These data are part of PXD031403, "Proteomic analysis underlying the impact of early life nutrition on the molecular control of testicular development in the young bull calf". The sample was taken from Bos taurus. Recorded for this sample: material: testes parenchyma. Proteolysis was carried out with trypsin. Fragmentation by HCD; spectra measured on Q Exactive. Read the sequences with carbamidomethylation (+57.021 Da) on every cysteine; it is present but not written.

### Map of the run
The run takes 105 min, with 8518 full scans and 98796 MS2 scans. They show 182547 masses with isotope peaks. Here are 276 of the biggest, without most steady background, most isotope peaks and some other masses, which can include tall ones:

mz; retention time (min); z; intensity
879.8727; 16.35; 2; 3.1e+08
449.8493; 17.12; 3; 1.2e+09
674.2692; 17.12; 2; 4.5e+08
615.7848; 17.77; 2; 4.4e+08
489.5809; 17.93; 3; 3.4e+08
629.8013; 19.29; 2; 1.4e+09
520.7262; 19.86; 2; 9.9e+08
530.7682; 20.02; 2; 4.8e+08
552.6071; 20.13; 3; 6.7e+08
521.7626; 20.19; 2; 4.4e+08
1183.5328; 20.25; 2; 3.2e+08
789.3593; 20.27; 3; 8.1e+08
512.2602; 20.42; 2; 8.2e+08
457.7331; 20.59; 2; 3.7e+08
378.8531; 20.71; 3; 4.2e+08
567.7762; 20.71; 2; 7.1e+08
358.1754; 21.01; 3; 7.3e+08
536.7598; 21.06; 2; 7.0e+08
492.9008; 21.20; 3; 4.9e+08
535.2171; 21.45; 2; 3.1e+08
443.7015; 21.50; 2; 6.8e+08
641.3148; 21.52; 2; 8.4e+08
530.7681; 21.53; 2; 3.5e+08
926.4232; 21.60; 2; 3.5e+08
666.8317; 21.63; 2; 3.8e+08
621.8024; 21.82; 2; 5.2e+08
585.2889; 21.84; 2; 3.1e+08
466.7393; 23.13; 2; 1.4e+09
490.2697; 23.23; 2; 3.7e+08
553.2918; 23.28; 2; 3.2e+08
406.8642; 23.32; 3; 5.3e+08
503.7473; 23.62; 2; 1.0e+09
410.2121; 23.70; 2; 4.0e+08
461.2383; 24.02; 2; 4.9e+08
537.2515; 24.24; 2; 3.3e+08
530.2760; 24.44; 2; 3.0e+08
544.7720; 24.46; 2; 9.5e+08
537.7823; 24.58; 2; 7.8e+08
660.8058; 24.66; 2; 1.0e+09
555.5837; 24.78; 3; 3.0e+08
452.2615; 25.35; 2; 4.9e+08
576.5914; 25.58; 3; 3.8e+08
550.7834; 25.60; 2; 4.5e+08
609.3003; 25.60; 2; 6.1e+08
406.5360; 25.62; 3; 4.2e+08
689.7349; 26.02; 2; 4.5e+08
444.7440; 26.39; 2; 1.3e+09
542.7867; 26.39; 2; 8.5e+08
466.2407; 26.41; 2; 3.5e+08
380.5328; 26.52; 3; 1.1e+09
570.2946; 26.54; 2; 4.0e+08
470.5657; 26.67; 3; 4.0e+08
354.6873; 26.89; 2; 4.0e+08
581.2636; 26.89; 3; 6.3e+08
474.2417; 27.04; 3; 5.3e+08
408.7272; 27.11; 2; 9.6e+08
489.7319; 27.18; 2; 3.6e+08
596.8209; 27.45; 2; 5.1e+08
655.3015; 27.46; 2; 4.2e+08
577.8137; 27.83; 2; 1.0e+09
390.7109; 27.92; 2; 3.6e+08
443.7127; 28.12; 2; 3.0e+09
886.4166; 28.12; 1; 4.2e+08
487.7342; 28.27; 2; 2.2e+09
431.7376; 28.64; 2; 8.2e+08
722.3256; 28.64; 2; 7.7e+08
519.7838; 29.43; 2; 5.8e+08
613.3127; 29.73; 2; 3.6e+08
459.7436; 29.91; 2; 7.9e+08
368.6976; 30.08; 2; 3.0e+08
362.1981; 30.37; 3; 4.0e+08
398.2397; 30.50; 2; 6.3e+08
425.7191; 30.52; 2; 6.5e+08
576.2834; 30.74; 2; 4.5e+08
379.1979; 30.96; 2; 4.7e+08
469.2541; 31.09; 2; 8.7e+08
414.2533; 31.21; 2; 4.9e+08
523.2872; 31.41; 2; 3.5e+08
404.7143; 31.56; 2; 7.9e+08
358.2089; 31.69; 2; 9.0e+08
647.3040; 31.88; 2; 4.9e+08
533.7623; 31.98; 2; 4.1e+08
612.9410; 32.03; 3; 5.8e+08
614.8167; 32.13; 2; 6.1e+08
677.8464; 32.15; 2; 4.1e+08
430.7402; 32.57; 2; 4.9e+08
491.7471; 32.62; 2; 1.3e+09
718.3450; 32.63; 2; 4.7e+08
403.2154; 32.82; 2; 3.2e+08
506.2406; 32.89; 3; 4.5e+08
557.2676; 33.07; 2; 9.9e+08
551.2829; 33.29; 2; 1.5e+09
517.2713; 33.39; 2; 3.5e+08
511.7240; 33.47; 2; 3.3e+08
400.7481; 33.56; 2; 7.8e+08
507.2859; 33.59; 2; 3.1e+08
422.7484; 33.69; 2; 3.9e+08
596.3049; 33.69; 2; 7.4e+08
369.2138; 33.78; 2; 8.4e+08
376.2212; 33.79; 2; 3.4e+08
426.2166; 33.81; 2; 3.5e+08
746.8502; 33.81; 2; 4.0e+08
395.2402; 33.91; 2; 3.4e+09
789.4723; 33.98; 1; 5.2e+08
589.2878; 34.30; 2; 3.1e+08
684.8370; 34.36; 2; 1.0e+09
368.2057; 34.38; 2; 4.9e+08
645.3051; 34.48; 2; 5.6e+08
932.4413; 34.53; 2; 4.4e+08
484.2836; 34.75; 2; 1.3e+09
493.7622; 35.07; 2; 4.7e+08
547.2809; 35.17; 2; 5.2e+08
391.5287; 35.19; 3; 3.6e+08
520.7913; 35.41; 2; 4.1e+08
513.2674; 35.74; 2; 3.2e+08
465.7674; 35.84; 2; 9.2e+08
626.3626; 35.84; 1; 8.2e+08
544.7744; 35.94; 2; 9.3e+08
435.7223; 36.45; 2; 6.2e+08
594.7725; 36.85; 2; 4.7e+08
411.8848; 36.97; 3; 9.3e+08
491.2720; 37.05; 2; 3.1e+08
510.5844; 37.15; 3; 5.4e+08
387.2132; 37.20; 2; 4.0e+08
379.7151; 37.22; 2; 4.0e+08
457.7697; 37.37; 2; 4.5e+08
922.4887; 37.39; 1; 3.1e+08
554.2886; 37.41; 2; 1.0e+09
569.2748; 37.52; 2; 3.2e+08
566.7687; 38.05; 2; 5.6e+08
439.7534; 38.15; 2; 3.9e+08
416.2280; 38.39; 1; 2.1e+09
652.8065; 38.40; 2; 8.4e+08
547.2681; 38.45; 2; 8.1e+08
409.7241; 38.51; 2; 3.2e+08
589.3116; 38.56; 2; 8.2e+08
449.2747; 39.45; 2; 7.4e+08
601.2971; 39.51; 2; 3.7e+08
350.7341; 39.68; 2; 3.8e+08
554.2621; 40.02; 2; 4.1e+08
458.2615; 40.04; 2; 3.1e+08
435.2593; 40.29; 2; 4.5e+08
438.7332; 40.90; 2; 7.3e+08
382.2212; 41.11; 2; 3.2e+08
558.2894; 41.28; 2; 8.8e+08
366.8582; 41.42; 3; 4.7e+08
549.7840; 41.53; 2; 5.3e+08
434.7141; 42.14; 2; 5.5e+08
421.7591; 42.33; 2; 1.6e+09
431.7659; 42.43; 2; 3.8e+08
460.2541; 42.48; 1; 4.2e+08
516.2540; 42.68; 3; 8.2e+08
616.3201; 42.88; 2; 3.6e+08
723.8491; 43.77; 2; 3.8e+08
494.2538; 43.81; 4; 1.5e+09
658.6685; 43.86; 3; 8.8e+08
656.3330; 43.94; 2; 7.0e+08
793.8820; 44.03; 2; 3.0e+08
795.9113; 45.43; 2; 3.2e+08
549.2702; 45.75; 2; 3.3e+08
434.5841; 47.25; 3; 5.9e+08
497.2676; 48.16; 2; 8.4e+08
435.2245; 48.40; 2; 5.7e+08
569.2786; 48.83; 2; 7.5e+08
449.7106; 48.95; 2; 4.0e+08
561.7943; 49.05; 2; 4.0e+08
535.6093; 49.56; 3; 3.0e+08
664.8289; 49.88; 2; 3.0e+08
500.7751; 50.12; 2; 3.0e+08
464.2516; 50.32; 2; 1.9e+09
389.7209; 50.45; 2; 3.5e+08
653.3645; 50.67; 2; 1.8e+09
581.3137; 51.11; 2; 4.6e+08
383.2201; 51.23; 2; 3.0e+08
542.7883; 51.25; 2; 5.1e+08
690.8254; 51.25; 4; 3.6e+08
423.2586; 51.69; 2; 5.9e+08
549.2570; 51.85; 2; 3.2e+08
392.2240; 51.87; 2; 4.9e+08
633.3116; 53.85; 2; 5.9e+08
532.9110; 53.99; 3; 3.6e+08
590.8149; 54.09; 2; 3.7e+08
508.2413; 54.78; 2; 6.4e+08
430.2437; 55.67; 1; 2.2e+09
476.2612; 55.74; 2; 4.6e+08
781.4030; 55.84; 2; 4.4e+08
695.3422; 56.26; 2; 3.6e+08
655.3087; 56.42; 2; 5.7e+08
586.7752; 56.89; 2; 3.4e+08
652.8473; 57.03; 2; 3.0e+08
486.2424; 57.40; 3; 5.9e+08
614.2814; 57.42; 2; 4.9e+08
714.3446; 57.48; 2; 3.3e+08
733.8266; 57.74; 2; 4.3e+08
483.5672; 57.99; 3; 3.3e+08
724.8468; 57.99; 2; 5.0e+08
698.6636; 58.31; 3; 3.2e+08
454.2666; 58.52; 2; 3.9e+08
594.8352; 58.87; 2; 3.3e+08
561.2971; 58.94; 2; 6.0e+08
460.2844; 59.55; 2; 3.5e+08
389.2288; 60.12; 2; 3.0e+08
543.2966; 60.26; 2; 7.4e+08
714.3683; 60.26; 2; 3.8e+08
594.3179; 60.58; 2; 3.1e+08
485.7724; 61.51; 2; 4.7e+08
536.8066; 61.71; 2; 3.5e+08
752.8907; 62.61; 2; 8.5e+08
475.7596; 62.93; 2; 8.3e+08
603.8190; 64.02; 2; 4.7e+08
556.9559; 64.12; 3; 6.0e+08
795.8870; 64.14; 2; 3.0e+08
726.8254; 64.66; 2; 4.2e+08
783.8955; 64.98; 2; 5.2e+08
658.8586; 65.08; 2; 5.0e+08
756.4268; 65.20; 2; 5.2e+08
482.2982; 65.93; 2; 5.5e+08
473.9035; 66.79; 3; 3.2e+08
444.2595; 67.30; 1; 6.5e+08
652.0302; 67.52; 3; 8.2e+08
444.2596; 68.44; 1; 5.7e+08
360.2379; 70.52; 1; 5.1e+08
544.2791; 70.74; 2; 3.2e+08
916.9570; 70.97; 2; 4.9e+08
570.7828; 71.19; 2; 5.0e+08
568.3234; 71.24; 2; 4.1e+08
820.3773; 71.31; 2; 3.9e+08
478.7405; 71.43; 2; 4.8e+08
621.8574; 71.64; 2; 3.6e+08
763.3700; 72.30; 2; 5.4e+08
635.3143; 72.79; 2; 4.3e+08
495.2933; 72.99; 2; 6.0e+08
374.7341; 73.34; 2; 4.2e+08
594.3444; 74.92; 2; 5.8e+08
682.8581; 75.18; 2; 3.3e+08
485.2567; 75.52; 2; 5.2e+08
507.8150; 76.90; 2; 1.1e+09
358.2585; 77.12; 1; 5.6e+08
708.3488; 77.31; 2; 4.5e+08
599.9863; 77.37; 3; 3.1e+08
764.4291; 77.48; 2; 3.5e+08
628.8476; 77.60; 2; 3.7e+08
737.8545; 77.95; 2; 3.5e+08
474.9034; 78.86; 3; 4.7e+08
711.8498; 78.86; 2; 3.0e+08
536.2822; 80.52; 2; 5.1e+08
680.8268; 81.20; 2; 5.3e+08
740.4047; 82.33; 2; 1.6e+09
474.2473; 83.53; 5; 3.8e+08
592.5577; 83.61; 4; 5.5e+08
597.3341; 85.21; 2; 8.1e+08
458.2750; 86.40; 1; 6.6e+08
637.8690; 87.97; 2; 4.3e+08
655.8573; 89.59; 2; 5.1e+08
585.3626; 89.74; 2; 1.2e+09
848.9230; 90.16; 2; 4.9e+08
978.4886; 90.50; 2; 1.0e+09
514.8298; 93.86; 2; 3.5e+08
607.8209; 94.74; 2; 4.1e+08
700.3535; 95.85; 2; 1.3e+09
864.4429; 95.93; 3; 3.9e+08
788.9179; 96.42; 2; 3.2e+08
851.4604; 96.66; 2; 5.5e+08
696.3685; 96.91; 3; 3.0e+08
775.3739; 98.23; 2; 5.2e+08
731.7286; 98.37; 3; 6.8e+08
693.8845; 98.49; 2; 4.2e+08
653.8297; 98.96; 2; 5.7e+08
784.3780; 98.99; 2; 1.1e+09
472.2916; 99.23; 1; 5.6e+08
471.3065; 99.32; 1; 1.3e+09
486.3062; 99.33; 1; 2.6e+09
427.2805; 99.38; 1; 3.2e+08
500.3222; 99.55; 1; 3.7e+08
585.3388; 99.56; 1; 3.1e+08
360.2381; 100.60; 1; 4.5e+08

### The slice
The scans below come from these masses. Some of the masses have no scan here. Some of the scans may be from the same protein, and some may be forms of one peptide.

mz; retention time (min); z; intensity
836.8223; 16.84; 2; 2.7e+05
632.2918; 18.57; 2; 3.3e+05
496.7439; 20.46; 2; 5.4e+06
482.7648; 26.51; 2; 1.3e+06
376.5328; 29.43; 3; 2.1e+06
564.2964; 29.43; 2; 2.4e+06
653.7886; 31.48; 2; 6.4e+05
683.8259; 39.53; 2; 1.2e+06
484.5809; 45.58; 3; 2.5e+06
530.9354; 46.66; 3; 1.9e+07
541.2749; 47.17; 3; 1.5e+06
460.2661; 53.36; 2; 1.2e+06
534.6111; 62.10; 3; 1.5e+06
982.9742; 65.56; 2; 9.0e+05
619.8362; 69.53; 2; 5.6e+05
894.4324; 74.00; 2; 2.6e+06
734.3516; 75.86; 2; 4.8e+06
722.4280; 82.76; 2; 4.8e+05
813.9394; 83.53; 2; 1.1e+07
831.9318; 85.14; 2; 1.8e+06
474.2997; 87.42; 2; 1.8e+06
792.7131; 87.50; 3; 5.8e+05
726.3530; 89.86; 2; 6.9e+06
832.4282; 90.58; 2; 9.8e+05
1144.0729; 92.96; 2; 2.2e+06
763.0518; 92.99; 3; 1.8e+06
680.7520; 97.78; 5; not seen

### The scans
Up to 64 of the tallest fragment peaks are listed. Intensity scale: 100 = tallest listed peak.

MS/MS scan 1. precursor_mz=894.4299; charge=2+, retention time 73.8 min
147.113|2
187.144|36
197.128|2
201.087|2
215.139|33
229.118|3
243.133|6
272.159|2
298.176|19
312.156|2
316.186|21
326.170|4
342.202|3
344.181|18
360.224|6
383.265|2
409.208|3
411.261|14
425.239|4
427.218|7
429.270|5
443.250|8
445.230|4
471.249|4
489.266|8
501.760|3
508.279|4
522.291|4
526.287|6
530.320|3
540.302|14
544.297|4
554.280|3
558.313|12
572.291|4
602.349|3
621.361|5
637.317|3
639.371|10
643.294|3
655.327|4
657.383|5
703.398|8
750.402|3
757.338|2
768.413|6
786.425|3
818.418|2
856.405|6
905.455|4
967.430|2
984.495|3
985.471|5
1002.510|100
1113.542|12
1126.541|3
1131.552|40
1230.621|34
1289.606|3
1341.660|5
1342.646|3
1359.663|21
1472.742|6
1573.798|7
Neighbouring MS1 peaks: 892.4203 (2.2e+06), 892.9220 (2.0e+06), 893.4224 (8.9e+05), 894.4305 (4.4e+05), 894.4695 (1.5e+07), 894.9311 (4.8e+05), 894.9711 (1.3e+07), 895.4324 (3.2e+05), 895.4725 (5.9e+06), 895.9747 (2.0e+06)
Ions assigned:
147.113,y1 +K
1126.541,y10
1289.606,y11 +Y
201.087,b2 +EA
298.176,y3-17
1342.646,y12-18
272.159,a3
What it could be:
  EAVQAYSEFLM[Oxidation]TSAPK [good, 90%]
Protein: Scavenger receptor class B member 1 (SCARB1, O18824)
Likely also present: TITLEVEPSDTIENVK/2 at m/z 894.47, with b2 215.139, b3 316.186, y3 360.224, b4 429.270, y4 489.266, b5 558.313, y5 602.349, b6 657.383, y6 703.398, b7 786.425, y8 905.455, y9 1002.510, y10 1131.552, y11 1230.621, y12 1359.663, y13 1472.742, y14 1573.798

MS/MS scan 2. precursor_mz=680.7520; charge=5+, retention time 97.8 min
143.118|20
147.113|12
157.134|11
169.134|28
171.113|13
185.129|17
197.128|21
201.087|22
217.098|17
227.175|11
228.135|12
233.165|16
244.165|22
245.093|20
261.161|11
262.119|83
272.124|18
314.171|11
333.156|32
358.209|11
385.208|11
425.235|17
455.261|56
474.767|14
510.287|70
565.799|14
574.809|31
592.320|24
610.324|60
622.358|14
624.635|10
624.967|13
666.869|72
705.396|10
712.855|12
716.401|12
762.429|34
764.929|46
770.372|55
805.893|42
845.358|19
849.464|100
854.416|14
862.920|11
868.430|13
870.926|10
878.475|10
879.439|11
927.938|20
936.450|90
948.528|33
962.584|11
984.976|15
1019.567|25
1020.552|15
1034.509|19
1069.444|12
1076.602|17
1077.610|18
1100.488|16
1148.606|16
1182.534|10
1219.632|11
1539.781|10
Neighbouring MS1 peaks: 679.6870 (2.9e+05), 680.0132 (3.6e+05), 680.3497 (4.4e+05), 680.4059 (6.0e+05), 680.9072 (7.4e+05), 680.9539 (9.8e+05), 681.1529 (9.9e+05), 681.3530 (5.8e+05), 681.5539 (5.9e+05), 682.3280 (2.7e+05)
Ions assigned:
147.113,y1 +K
244.165,y2 +P
358.209,y3 +N
455.261,y4 +P
228.135,y4^2+
592.320,y5 +H
762.429,y7 +GL
849.464,y8 +S
425.235,y8^2+
948.528,y9 +V
474.767,y9^2+
1019.567,y10 +A
510.287,y10^2+
1148.606,y11 +E
574.809,y11^2+
610.324,y12^2+ +A
666.869,y13^2+ +L
716.401,y14^2+ +V
764.929,y15^2+ +P
262.119,b2 +FN
333.156,b3 +A
936.450,b16^2+
624.635,b16^3+
984.976,b17^2+ +P
1034.509,b18^2+ +V
565.799,y11-18^2+
245.093,b2-17
927.938,b16-17^2+
143.118,int(AV-28)
157.134,int(LA-28)
169.134,int(PV-28)
171.113,int(AV)
185.129,int(LA)
197.128,int(PV)
201.087,int(AE)
233.165,int(LF-28)
261.161,int(LF)
272.124,int(AEA)
314.171,int(LAE)
385.208,int(LAEA)
624.967,b16^3+ M+1
What it could be:
  FNAPLFLSHPHFYNADPVLAEAVSGLHPNPK [firm, 99%]
Protein: Scavenger receptor class B member 1 (SCARB1, O18824)

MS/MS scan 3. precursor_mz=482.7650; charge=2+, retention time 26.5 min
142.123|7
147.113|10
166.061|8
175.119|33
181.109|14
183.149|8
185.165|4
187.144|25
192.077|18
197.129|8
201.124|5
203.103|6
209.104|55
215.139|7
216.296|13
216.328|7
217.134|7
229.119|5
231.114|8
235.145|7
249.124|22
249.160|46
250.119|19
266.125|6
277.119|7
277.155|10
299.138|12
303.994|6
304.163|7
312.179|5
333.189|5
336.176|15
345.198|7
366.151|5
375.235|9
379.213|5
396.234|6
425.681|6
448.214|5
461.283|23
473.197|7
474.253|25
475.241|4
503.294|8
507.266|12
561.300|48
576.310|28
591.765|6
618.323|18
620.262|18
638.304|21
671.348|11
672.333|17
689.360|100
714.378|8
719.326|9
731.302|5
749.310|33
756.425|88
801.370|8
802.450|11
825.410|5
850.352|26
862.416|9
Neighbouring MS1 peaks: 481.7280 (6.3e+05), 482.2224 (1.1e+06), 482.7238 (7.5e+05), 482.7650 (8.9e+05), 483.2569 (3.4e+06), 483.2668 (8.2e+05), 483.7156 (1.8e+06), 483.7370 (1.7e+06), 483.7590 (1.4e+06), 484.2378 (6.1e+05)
Ions assigned:
175.119,y1 +R
304.163,y2 +E
756.425,y6
209.104,b2 +AH
181.109,a2
474.253,precursor-17^2+
What it could be:
  AHPLLEER [good, 90%]
Protein: N-terminal asparagine amidase (NTAN1, A0A3Q1NBY0)
Likely also present: NYADQISR/2 at m/z 483.74, with y3 375.235, y4 503.294, y5 618.323, y6 689.360

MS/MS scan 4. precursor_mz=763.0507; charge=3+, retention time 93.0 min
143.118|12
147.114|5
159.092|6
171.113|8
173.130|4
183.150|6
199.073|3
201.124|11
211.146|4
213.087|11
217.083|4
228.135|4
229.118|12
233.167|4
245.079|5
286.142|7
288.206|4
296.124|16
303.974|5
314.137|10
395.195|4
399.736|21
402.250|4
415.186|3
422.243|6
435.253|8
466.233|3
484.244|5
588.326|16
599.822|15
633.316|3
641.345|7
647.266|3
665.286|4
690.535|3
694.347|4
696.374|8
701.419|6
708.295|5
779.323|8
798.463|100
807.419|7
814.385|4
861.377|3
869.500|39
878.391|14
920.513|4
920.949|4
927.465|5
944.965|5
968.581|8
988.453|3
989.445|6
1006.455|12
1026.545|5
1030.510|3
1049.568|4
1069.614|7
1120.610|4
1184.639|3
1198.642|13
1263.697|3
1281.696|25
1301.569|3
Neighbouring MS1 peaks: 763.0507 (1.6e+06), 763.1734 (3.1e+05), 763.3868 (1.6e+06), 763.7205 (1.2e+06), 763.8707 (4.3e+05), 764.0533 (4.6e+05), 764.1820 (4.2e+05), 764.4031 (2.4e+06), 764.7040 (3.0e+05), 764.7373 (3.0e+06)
Ions assigned:
288.206,y2 +LR
402.250,y3 +N
588.326,y4 +W
701.419,y5 +I
798.463,y6 +P
399.736,y6^2+
869.500,y7 +A
435.253,y7^2+
968.581,y8 +V
1069.614,y9 +T
1184.639,y10 +D
1281.696,y11 +P
641.345,y11^2+
171.113,b2 +AV
286.142,b3 +D
415.186,b4 +E
665.286,b6 +SY
779.323,b7 +N
878.391,b8 +V
1006.455,b9 +Q
1263.697,y11-18
696.374,y12-18^2+
647.266,b6-18
861.377,b8-17
988.453,b9-18
1301.569,b12-18
143.118,a2
173.130,int(TV-28)
183.150,int(PI-28)
199.073,int(ES-18)
201.124,int(TV)
211.146,int(PI)
213.087,int(PD)
217.083,int(ES)
228.135,int(VQ)
245.079,int(DE)
296.124,int(PDT-18)
314.137,int(PDT)
484.244,int(PDTVA)
159.092,W immonium
What it could be:
  AVDESYNVQPDTVAPIWNLR [firm, 99%]
Protein: Sulfite oxidase, mitochondrial (SUOX, Q3MHX0)

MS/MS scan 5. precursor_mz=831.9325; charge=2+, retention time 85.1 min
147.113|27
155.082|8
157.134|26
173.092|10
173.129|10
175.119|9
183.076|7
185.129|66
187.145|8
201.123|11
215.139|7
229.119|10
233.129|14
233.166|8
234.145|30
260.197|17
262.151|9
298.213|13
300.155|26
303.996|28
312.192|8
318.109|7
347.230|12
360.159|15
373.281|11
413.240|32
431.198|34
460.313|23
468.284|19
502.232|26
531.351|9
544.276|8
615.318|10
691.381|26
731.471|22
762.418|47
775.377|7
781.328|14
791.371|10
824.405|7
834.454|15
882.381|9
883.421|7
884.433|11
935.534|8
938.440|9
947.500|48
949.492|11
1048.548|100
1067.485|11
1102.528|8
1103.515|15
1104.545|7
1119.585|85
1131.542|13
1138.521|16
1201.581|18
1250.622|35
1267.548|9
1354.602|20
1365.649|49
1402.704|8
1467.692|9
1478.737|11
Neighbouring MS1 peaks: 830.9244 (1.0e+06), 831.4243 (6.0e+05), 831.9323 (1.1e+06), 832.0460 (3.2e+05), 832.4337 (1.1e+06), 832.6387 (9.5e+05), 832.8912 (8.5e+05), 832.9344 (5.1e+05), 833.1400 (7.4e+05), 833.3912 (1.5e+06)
Ions assigned:
147.113,y1 +K
260.197,y2 +L
373.281,y3 +L
460.313,y4 +S
531.351,y5 +A
691.381,y6 +C
762.418,y7 +A
947.500,y9 +NA
1048.548,y10 +T
1119.585,y11 +A
1250.622,y12 +M
1365.649,y13 +D
1478.737,y14 +L
185.129,b2 +LA
298.213,b3 +L
413.240,b4 +D
544.276,b5 +M
615.318,b6 +A
157.134,a2
155.082,int(AT-18)
173.092,int(AT)
173.129,int(SL-28)
201.123,int(SL)
229.119,int(LD)
300.155,int(ALD)
318.109,int(DMA)
360.159,int(LDM)
431.198,int(ALDM)
What it could be:
  LALDMATNAACASLLK [firm, 99%]
Protein: Osteoclast-stimulating factor 1 (OSTF1, Q8MJ50)

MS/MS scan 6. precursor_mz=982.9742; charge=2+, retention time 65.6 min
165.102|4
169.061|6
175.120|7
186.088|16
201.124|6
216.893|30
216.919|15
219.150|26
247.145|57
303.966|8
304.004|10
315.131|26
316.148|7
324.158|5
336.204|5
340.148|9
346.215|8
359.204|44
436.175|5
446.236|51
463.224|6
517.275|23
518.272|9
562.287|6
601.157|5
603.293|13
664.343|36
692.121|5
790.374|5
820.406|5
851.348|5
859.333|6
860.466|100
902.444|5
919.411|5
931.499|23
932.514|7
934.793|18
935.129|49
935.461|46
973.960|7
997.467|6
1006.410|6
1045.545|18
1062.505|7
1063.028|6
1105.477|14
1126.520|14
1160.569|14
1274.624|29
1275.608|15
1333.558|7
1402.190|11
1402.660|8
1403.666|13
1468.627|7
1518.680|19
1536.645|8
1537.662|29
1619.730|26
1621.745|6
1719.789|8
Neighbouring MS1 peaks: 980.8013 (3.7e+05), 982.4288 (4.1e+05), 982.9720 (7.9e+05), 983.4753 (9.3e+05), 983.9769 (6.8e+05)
Ions assigned:
175.120,y1 +R
359.204,y3 +PS
446.236,y4 +S
517.275,y5 +A
664.343,y6 +F
860.466,y8 +PV
931.499,y9 +A
1045.545,y10 +N
1160.569,y11 +D
1274.624,y12 +N
1403.666,y13 +E
1518.680,y14 +D
1619.730,y15 +T
247.145,b2 +VF
346.215,b3 +V
562.287,b5 +TD
1105.477,b10
219.150,a2
973.960,precursor-18^2+
186.088,int(NA)
201.124,int(VT)
What it could be:
  VFVTDENDNAPVFASPSR [firm, 99%]
Protein: Protocadherin-16 (DCHS1, A0AAA9S2A5)

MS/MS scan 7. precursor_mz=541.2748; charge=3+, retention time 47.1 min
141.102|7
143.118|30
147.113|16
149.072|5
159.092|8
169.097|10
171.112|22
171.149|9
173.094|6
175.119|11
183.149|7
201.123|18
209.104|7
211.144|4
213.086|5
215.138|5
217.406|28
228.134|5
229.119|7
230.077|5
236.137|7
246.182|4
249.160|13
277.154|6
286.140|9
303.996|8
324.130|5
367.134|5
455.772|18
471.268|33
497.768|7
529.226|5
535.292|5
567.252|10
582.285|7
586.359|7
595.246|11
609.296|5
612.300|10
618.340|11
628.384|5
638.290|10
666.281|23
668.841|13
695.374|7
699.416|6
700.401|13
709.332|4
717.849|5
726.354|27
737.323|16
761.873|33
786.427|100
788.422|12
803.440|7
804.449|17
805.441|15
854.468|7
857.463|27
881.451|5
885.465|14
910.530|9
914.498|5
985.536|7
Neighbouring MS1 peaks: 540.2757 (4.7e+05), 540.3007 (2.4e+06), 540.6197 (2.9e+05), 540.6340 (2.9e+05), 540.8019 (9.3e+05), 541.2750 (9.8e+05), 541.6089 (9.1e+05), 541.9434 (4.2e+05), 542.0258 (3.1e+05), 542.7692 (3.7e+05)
Ions assigned:
175.119,y1 +R
471.268,y4 +PQA
236.137,y4^2+
618.340,y5 +F
786.427,y7 +PA
857.463,y8 +A
497.768,y9^2+ +H
612.300,y11^2+ +ND
668.841,y12^2+ +I
726.354,y13^2+ +D
761.873,y14^2+ +A
171.112,b2 +VA
286.140,b3 +D
717.849,y13-17^2+
143.118,a2
141.102,int(AP-28)
169.097,int(AP)
201.123,int(DI-28)
209.104,int(HA)
228.134,int(IN)
229.119,int(DI)
230.077,int(ND)
324.130,int(DHA)
367.134,int(NDH)
What it could be:
  VADINDHAPAFPQAR [firm, 99%]
Protein: Protocadherin-16 (DCHS1, A0AAA9S2A5)

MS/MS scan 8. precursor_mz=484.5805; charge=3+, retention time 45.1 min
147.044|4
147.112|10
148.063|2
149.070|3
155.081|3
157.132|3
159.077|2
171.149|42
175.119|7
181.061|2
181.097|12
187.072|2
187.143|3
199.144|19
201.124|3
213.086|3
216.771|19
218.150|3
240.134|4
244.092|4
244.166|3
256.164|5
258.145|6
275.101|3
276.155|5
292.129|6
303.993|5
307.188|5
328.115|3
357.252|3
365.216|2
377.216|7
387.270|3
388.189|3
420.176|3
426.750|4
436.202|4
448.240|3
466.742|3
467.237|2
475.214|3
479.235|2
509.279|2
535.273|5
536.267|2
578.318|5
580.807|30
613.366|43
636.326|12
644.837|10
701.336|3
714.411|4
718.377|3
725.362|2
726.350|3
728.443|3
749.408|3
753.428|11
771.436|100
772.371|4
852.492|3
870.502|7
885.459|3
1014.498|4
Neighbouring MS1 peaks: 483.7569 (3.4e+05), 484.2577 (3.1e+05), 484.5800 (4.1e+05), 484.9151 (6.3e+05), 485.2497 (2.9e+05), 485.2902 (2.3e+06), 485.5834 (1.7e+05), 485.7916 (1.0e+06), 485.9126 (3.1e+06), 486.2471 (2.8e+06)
Ions assigned: no assignments
What it could be: unassigned
A peptide near this m/z would explain some peaks: VVGTPEVLR/2 at m/z 485.29, with y1 175.119, b2 199.144, b3 256.164, y3 387.270, y5 613.366, y6 714.411, y7 771.436, y8 870.502

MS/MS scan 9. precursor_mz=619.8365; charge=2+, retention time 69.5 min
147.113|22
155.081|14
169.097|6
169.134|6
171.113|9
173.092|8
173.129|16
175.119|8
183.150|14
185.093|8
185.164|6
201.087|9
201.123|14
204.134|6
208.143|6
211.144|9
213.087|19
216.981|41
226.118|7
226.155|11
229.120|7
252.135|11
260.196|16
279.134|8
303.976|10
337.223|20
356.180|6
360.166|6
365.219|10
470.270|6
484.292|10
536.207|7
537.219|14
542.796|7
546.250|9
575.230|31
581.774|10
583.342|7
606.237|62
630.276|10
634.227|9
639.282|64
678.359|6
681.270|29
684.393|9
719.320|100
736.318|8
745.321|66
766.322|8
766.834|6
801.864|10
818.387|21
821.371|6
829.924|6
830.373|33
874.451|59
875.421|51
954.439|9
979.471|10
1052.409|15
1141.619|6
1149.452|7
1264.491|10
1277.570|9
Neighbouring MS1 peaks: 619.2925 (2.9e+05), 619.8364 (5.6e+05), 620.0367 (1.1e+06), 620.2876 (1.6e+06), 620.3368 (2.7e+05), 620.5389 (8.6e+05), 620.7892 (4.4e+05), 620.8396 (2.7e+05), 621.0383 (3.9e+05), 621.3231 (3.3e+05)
Ions assigned:
147.113,y1 +K
260.196,y2 +L
874.451,y8
542.796,y10^2+ +PL
1141.619,y11 +G
155.081,b2 +PG
252.135,b3 +P
365.219,b4 +L
979.471,b10
337.223,a4
What it could be:
  PGPLPSSLDDLK [fair, 75%]
Protein: Myocardin related transcription factor B (MRTFB, A0A3Q1MAN2), if the peptide is right

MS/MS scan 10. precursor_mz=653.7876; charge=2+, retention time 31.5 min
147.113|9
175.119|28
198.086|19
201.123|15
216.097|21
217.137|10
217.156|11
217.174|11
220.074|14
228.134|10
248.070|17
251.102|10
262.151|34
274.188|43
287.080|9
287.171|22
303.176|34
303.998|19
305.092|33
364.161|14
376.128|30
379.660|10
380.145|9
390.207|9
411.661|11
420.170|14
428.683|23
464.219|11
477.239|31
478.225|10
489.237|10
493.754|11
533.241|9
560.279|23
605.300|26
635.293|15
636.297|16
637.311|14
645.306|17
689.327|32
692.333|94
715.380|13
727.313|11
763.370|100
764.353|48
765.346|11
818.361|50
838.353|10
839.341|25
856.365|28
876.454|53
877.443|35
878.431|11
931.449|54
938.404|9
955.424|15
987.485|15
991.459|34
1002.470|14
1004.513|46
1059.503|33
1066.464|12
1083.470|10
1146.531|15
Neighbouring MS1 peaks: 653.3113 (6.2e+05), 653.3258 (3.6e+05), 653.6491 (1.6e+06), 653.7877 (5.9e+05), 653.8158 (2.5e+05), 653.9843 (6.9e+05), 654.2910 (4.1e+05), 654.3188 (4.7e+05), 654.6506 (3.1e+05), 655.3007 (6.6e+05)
Ions assigned:
175.119,y1 +R
303.176,y3 +GA
489.237,y5 +AD
560.279,y6 +A
689.327,y7 +E
818.361,y8 +E
931.449,y9 +L
1002.470,y10 +A
1059.503,y11 +G
1146.531,y12 +S
248.070,b2 +CS
305.092,b3 +G
376.128,b4 +A
287.080,b3-18
220.074,a2
198.086,int(SGA-18)
216.097,int(SGA)
What it could be:
  CSGALEEAADGAR [firm, 99%]
Protein: DiGeorge syndrome critical region 6 like (DGCR6L, A0AAF6DLG4)

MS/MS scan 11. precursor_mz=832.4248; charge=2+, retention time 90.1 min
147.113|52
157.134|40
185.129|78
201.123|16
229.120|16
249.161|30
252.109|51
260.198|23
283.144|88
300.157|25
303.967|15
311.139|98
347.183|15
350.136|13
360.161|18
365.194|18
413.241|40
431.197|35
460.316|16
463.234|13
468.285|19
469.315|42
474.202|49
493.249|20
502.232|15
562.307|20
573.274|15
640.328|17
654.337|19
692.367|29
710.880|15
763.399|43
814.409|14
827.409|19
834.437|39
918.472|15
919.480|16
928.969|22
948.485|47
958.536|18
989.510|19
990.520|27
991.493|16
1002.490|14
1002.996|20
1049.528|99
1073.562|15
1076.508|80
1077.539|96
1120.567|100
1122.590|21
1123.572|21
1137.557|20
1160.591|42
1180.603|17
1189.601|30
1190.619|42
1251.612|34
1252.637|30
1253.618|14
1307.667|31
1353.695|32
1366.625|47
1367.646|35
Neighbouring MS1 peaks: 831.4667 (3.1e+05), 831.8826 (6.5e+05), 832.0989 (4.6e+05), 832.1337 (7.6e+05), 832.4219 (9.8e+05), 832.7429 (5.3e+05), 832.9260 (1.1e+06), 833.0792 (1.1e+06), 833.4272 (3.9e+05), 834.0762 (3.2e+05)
Ions assigned: no assignments
What it could be: none found

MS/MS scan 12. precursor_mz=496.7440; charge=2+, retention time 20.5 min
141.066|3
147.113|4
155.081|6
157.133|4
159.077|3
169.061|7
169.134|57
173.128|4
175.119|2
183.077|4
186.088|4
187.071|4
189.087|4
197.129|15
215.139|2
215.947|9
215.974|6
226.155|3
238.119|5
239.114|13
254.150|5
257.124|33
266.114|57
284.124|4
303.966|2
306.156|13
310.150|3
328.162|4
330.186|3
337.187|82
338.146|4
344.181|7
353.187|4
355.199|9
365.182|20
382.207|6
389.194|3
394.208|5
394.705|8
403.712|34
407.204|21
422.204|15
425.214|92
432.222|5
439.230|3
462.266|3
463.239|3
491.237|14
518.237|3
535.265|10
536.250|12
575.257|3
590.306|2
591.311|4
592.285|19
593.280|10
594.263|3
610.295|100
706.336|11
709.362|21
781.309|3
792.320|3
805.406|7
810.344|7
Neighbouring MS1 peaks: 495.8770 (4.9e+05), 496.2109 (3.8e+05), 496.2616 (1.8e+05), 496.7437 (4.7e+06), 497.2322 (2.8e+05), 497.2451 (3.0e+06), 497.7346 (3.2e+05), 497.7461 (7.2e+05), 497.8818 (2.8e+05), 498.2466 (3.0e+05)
Ions assigned:
257.124,y2 +HT
328.162,y3 +A
425.214,y4 +P
610.295,y6 +GQ
709.362,y7 +V
403.712,y8^2+ +P
432.222,y9^2+ +G
187.071,b2 +EG
284.124,b3 +P
239.114,y2-18
310.150,y3-18
407.204,y4-18
535.265,y5-18
536.250,y5-17
592.285,y6-18
394.705,y8-18^2+
169.061,b2-18
266.114,b3-18
365.182,b4-18
422.204,b5-18
159.077,a2
155.081,int(GP)
169.134,int(PV-28)
186.088,int(GQ)
197.129,int(PV)
254.150,int(GPV)
306.156,int(PAH)
382.207,int(PVGQ)
What it could be:
  EGPVGQPAHT [firm, 99%]
Protein: Intraflagellar transport protein 43 homolog (IFT43, Q2TBN9)

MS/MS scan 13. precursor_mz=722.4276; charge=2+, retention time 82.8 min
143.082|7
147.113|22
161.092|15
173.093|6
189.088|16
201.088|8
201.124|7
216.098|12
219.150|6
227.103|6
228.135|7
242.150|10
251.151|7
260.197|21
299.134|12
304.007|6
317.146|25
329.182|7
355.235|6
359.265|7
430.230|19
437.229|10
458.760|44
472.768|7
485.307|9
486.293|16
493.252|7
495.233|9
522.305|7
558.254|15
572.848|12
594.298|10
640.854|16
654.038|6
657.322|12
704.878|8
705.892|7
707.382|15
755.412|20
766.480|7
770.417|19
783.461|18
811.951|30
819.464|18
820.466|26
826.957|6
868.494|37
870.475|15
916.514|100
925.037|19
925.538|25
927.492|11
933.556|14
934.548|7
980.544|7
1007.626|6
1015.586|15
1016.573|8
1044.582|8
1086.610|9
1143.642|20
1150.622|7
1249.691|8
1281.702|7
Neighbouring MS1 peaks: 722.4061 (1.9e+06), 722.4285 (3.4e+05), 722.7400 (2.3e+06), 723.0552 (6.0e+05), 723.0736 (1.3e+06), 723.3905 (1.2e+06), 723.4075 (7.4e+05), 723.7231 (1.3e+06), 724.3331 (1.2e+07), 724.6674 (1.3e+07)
Ions assigned:
147.113,y1 +K
260.197,y2 +I
485.307,y5 +PAG
766.480,y8 +APL
1007.626,y10 +LQ
572.848,y11^2+ +H
437.229,b3 +LWH
640.854,b12-17^2+
What it could be:
  LWHLQAPLPAGIK [good, 90%]
Protein: Sulfite oxidase, mitochondrial (SUOX, Q3MHX0)
Likely also present: TSQLLLTGAHGAVPPAYEVLK/3 at m/z 722.41, with b2 189.088, b3 317.146, y3 359.265, b4 430.230, y7 819.464, y8 916.514, y9 1015.586, y11 1143.642, b12 1150.622, b13 1249.691

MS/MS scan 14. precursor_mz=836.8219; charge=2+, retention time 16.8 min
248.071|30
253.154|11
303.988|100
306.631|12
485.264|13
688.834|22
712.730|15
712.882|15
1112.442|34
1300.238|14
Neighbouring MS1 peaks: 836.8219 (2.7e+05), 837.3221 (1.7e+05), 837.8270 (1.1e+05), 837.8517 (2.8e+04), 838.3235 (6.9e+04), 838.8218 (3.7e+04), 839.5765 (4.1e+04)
Ions assigned:
1112.442,y10
248.071,b2 +SC
What it could be:
  SCNAQSDQGAMNDM[Oxidation]K [speculative, 30%]
  SCNAQSDQGAM[Oxidation]NDMK [speculative, 30%]
The site of the modification is ambiguous.
Protein: Reversion-inducing cysteine-rich protein with Kazal motifs (RECK, E1BCI6), if the peptide is right

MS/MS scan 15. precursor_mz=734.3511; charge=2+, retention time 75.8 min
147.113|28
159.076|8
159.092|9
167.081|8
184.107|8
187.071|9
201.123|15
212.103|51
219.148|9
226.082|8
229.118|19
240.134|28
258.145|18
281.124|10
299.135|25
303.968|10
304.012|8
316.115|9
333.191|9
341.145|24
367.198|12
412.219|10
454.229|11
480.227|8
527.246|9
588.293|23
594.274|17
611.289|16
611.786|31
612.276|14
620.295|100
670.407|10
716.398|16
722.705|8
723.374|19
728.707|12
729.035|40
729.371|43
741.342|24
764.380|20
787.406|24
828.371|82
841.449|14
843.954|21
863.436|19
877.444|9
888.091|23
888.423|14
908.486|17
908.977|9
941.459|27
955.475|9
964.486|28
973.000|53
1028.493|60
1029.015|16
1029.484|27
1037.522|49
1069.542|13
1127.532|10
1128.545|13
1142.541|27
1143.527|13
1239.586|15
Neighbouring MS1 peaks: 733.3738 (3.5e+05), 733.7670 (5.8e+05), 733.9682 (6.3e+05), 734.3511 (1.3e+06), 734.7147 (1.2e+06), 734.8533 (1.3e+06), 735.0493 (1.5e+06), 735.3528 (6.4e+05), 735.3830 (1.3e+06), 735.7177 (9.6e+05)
Ions assigned:
147.113,y1 +K
333.191,y2 +W
480.227,y3 +M[Oxidation]
594.274,y4 +N
741.342,y5 +F
828.371,y6 +S
941.459,y7 +L
1028.493,y8 +S
1142.541,y9 +N
1239.586,y10 +P
620.295,y10^2+
229.118,b2 +ID
527.246,b5 +PNS
964.486,y8-64
588.293,y10-64^2+
611.289,y10-18^2+
611.786,y10-17^2+
201.123,a2
281.124,int(PNS-18)
299.135,int(PNS)
412.219,int(PNSL)
159.092,W immonium
What it could be:
  IDPNSLSFNM[Oxidation]WK [firm, 99%]
Protein: Scavenger receptor class B member 1 (SCARB1, O18824)

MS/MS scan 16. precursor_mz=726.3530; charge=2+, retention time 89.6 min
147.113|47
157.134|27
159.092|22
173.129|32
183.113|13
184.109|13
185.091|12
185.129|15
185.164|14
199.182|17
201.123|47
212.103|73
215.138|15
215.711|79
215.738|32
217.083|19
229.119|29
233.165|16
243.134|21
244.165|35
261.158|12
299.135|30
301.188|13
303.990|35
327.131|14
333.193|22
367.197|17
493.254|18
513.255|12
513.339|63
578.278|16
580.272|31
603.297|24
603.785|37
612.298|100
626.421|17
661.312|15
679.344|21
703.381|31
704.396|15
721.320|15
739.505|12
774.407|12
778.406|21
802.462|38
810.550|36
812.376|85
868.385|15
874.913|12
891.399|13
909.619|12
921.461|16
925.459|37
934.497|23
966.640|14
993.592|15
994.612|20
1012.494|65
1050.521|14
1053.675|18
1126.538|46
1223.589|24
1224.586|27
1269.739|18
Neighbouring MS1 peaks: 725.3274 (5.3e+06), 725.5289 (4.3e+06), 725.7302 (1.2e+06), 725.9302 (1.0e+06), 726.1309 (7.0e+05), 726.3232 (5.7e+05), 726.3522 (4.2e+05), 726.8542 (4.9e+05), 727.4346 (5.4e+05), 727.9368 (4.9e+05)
Against scan 15, the neutral mass is about 16.00 Da lighter. The peaks in common include scan 15's b2, y1 and y2. Shifted by that mass: that scan's y4 to 578.278, y6 to 812.376, y7 to 925.459, y8 to 1012.494, y9 to 1126.538.
Ions assigned:
147.113,y1 +K
333.193,y2 +W
578.278,y4 +NM
812.376,y6 +SF
925.459,y7 +L
1012.494,y8 +S
1126.538,y9 +N
1223.589,y10 +P
612.298,y10^2+
229.119,b2 +ID
603.297,y10-18^2+
603.785,y10-17^2+
201.123,a2
299.135,int(PNS)
327.131,int(DPN)
159.092,W immonium
1224.586,y10 M+1
What it could be:
  IDPNSLSFNMWK [firm, 99%]
Protein: Scavenger receptor class B member 1 (SCARB1, O18824)

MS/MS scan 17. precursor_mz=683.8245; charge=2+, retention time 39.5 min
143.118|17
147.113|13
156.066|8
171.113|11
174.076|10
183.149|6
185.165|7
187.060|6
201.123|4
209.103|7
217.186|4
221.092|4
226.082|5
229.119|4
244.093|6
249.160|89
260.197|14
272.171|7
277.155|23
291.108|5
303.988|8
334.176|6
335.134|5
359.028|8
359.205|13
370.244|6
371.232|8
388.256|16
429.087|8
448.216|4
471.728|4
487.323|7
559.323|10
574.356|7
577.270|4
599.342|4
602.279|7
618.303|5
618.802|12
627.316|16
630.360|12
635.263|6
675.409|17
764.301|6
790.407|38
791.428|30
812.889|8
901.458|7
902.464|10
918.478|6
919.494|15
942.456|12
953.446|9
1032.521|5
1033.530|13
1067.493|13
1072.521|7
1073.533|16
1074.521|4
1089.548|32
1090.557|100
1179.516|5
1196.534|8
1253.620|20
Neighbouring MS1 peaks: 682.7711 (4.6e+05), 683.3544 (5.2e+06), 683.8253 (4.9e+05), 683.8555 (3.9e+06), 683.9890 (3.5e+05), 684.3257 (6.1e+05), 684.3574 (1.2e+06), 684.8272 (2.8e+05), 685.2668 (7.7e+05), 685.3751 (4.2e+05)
Ions assigned:
272.171,y2 +PR
359.205,y3 +S
559.323,y5 +SI
630.360,y6 +A
953.446,y8 +YC
1067.493,y9 +N
1196.534,y10 +E
171.113,b2 +AV
577.270,b5 +ENY
1179.516,y10-17
143.118,a2
What it could be:
  AVENYCASISPR [good, 90%]
Protein: Reversion-inducing cysteine-rich protein with Kazal motifs (RECK, E1BCI6)
Likely also present: IYGNQDTSVQLK/2 at m/z 683.35, with y1 147.113, y2 260.197, b2 277.155, b3 334.176, y3 388.256, b4 448.216, y4 487.323, y5 574.356, y10 1089.548

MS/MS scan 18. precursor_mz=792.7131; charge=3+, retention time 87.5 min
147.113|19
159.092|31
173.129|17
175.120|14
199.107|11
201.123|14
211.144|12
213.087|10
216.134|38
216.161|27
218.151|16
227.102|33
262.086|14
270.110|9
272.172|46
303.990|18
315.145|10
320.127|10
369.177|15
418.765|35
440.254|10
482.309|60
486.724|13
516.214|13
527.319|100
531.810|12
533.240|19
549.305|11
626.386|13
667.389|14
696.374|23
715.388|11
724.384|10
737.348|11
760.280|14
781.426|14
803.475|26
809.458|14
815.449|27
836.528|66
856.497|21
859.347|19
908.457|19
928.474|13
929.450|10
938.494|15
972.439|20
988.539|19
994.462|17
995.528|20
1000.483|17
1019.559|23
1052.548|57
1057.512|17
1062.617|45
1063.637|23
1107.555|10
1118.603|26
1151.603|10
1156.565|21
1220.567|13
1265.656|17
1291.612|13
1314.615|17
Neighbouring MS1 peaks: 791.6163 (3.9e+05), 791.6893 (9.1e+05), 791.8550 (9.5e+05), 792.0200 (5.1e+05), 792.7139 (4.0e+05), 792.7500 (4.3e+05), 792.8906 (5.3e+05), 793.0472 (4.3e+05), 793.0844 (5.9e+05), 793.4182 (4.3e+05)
Ions assigned:
175.120,y1 +R
272.172,y2 +P
482.309,y4 +PL
667.389,y6 +GQ
781.426,y7 +N
928.474,y8 +M[Oxidation]
1057.512,y9 +E
1220.567,y10 +Y
1291.612,y11 +A
760.280,b7
859.347,b8 +V
972.439,b9 +L
1156.565,b11 +LA
270.110,b3-64
What it could be:
  AM[Oxidation]DPEAEVLLAYEM[Oxidation]NGQPLPR [firm, 99%]
Protein: Sulfite oxidase, mitochondrial (SUOX, Q3MHX0)

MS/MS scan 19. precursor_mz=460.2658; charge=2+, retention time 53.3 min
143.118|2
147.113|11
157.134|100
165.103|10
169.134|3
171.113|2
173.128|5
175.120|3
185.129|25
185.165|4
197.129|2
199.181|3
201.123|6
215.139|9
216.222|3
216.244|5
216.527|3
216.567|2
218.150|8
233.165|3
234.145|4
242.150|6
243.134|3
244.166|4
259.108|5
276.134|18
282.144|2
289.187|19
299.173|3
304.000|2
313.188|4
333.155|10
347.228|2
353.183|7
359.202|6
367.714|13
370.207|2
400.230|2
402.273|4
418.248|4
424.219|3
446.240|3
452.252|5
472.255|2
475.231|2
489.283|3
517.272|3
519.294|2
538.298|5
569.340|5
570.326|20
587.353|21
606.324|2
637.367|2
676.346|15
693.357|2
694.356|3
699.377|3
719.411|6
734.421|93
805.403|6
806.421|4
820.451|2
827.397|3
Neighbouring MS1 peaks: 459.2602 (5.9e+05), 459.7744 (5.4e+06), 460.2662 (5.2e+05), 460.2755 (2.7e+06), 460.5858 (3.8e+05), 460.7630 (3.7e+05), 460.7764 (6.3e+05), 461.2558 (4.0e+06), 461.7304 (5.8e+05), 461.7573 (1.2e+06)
Ions assigned:
147.113,y1 +K
234.145,y2 +S
347.228,y3 +L
719.411,y6 +FQP
820.451,y7 +T
201.123,b2 +VT
173.128,a2
What it could be:
  VTFQPLSK [good, 90%]
Protein: Phenylalanine--tRNA ligase, mitochondrial (FARS2, Q08D87)
Likely also present: AIFQGIAAK/2 at m/z 459.77, with b2 185.129, y2 218.150, y3 289.187, y4 402.273, y6 587.353, y7 734.421

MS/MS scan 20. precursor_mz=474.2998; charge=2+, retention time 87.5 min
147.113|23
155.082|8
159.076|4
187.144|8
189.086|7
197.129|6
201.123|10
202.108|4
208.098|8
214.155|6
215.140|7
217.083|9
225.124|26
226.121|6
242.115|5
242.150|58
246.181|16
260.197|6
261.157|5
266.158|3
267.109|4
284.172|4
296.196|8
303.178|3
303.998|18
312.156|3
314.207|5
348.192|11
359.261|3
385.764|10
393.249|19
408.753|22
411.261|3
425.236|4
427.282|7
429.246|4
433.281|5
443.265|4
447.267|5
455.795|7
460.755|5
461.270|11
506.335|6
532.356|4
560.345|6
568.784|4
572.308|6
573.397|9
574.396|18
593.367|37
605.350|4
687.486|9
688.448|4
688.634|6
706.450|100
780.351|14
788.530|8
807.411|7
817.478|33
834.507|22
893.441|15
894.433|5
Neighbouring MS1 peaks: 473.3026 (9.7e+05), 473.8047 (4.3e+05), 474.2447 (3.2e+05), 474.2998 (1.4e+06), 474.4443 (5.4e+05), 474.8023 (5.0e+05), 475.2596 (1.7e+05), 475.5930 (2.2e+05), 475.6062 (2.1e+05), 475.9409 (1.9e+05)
Ions assigned:
147.113,y1 +K
246.181,y2 +V
393.249,y3 +F
506.335,y4 +L
593.367,y5 +S
706.450,y6 +L
834.507,y7 +Q
242.150,b2 +LQ
817.478,y7-17
408.753,y7-18^2+
225.124,b2-17
425.236,b4-17
214.155,a2
201.123,int(LS)
261.157,int(LF)
296.196,int(LSL-18)
314.207,int(LSL)
348.192,int(SLF)
What it could be:
  LQLSLFVK [firm, 99%]
Protein: Scavenger receptor class B member 1 (SCARB1, O18824)
Likely also present: AVEHLDDLPGALSELSDLHAHK/5 at m/z 474.25, with y2 284.172, y5 605.350, b7 780.351, y7 807.411, b8 893.441

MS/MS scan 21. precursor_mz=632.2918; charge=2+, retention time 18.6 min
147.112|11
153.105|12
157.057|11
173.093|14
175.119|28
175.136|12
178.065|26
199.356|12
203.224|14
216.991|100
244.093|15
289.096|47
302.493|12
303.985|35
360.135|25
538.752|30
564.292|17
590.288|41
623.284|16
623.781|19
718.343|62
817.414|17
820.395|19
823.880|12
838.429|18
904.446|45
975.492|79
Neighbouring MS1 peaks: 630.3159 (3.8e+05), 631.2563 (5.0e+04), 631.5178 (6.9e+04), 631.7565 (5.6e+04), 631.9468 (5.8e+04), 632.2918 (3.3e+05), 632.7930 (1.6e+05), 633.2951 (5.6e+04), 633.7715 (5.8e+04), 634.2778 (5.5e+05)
Ions assigned:
175.119,y1 +R
590.288,y6
718.343,y7 +Q
817.414,y8 +V
904.446,y9 +S
975.492,y10 +A
289.096,b2 +CQ
360.135,b3 +A
623.284,precursor-18^2+
623.781,precursor-17^2+
What it could be:
  CQASVQGASEAR [firm, 99%]
Protein: Protein O-linked-mannose beta-1,4-N-acetylglucosaminyltransferase 2 (POMGNT2, Q5NDF2)

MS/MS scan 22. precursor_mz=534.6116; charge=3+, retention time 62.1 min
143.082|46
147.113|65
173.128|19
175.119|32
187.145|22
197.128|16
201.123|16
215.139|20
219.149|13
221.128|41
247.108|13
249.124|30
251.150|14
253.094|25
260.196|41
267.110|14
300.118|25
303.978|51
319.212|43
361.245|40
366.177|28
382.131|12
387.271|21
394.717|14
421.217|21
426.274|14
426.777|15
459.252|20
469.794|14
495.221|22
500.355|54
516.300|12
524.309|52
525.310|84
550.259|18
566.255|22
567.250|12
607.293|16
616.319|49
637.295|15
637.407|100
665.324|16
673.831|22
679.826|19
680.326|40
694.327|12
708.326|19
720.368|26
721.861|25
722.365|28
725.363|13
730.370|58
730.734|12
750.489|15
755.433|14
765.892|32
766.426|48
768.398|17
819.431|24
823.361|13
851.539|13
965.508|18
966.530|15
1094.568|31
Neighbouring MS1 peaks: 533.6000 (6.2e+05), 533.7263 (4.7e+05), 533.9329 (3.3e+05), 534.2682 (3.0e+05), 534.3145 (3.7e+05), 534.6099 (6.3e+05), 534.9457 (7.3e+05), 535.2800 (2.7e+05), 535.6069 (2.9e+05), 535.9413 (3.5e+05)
Ions assigned:
147.113,y1 +K
260.196,y2 +L
361.245,y3 +T
524.309,y4 +Y
766.426,y6 +EL
1094.568,y9 +EAQ
616.319,y10^2+ +H
673.831,y11^2+ +D
730.370,y12^2+ +L
765.892,y13^2+ +A
143.082,b2 +AA
637.295,b6
708.326,b7 +A
665.324,y11-17^2+
721.861,y12-17^2+
366.177,int(LDH)
495.221,int(LDHE)
722.365,y12-17^2+ M+1
What it could be:
  AALDHEAQELYTLK [firm, 99%]
Protein: Protocadherin-16 (DCHS1, A0AAA9S2A5)

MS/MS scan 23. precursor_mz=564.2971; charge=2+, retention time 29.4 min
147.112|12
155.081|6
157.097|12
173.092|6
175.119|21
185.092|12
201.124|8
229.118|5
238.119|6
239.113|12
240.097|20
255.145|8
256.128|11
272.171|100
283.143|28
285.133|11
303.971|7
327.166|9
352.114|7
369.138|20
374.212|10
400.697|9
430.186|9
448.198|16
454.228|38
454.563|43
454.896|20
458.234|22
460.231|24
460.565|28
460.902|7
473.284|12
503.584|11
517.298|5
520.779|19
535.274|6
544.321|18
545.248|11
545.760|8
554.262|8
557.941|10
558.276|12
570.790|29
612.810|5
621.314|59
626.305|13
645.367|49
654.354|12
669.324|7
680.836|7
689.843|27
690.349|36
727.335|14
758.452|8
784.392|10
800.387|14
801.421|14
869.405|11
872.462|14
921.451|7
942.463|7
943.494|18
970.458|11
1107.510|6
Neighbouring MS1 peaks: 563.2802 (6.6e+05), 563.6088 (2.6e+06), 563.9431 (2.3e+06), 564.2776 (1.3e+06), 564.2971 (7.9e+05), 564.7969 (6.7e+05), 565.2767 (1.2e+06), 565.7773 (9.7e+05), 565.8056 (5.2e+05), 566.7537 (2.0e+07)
Ions assigned:
147.112,y1 +K
517.298,y4 +EQI
654.354,y5 +H
801.421,y6 +F
872.462,y7 +A
943.494,y8 +A
520.779,y9^2+ +P
185.092,b2 +SP
256.128,b3 +A
327.166,b4 +A
784.392,y6-17
238.119,b3-18
157.097,a2
What it could be:
  SPAAFHEQIK [good, 90%]
Protein: Myocardin related transcription factor B (MRTFB, A0A3Q1MAN2)

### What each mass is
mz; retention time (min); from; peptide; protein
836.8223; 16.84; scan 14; SCNAQSDQGAMNDM[Oxidation]K (only a guess); RECK, if the peptide is right
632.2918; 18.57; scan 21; CQASVQGASEAR; POMGNT2
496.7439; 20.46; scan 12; EGPVGQPAHT; IFT43
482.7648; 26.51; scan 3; AHPLLEER; NTAN1
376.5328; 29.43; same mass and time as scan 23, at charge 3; SPAAFHEQIK; MRTFB
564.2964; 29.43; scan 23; SPAAFHEQIK; MRTFB
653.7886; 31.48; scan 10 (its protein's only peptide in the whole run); CSGALEEAADGAR; DGCR6L (rests on one peptide)
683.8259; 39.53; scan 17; AVENYCASISPR; RECK
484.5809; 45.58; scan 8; not assigned; -
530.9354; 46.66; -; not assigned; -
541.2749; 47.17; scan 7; VADINDHAPAFPQAR; DCHS1
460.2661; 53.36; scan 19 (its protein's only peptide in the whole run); VTFQPLSK; FARS2 (rests on one peptide)
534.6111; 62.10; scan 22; AALDHEAQELYTLK; DCHS1
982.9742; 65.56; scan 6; VFVTDENDNAPVFASPSR; DCHS1
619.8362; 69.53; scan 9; PGPLPSSLDDLK (uncertain); MRTFB, if the peptide is right
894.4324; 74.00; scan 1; EAVQAYSEFLM[Oxidation]TSAPK; SCARB1
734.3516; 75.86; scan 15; IDPNSLSFNM[Oxidation]WK; SCARB1
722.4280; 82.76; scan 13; LWHLQAPLPAGIK; SUOX
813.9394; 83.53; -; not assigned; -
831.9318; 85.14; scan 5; LALDMATNAACASLLK; OSTF1
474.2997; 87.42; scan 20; LQLSLFVK; SCARB1
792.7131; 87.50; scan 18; AM[Oxidation]DPEAEVLLAYEM[Oxidation]NGQPLPR; SUOX
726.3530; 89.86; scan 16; IDPNSLSFNMWK; SCARB1
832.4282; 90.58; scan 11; not assigned; -
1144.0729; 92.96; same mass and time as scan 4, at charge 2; AVDESYNVQPDTVAPIWNLR; SUOX
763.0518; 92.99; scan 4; AVDESYNVQPDTVAPIWNLR; SUOX
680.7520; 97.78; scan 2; FNAPLFLSHPHFYNADPVLAEAVSGLHPNPK; SCARB1

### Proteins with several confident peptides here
- Scans 1, 2, 15, 16 and 20: 4 peptides of Scavenger receptor class B member 1 (SCARB1, O18824). These scans cover residues 46-57, 336-366, 388-395 and 485-500 of its 509 residues.
- Scans 4, 13 and 18: 3 peptides of Sulfite oxidase, mitochondrial (SUOX, Q3MHX0). These scans cover residues 341-361, 492-504 and 512-531 of its 547 residues.
- Scans 6, 7 and 22: 3 peptides of Protocadherin-16 (DCHS1, A0AAA9S2A5). These scans cover residues 210-224, 1135-1148 and 1611-1628 of its 3375 residues.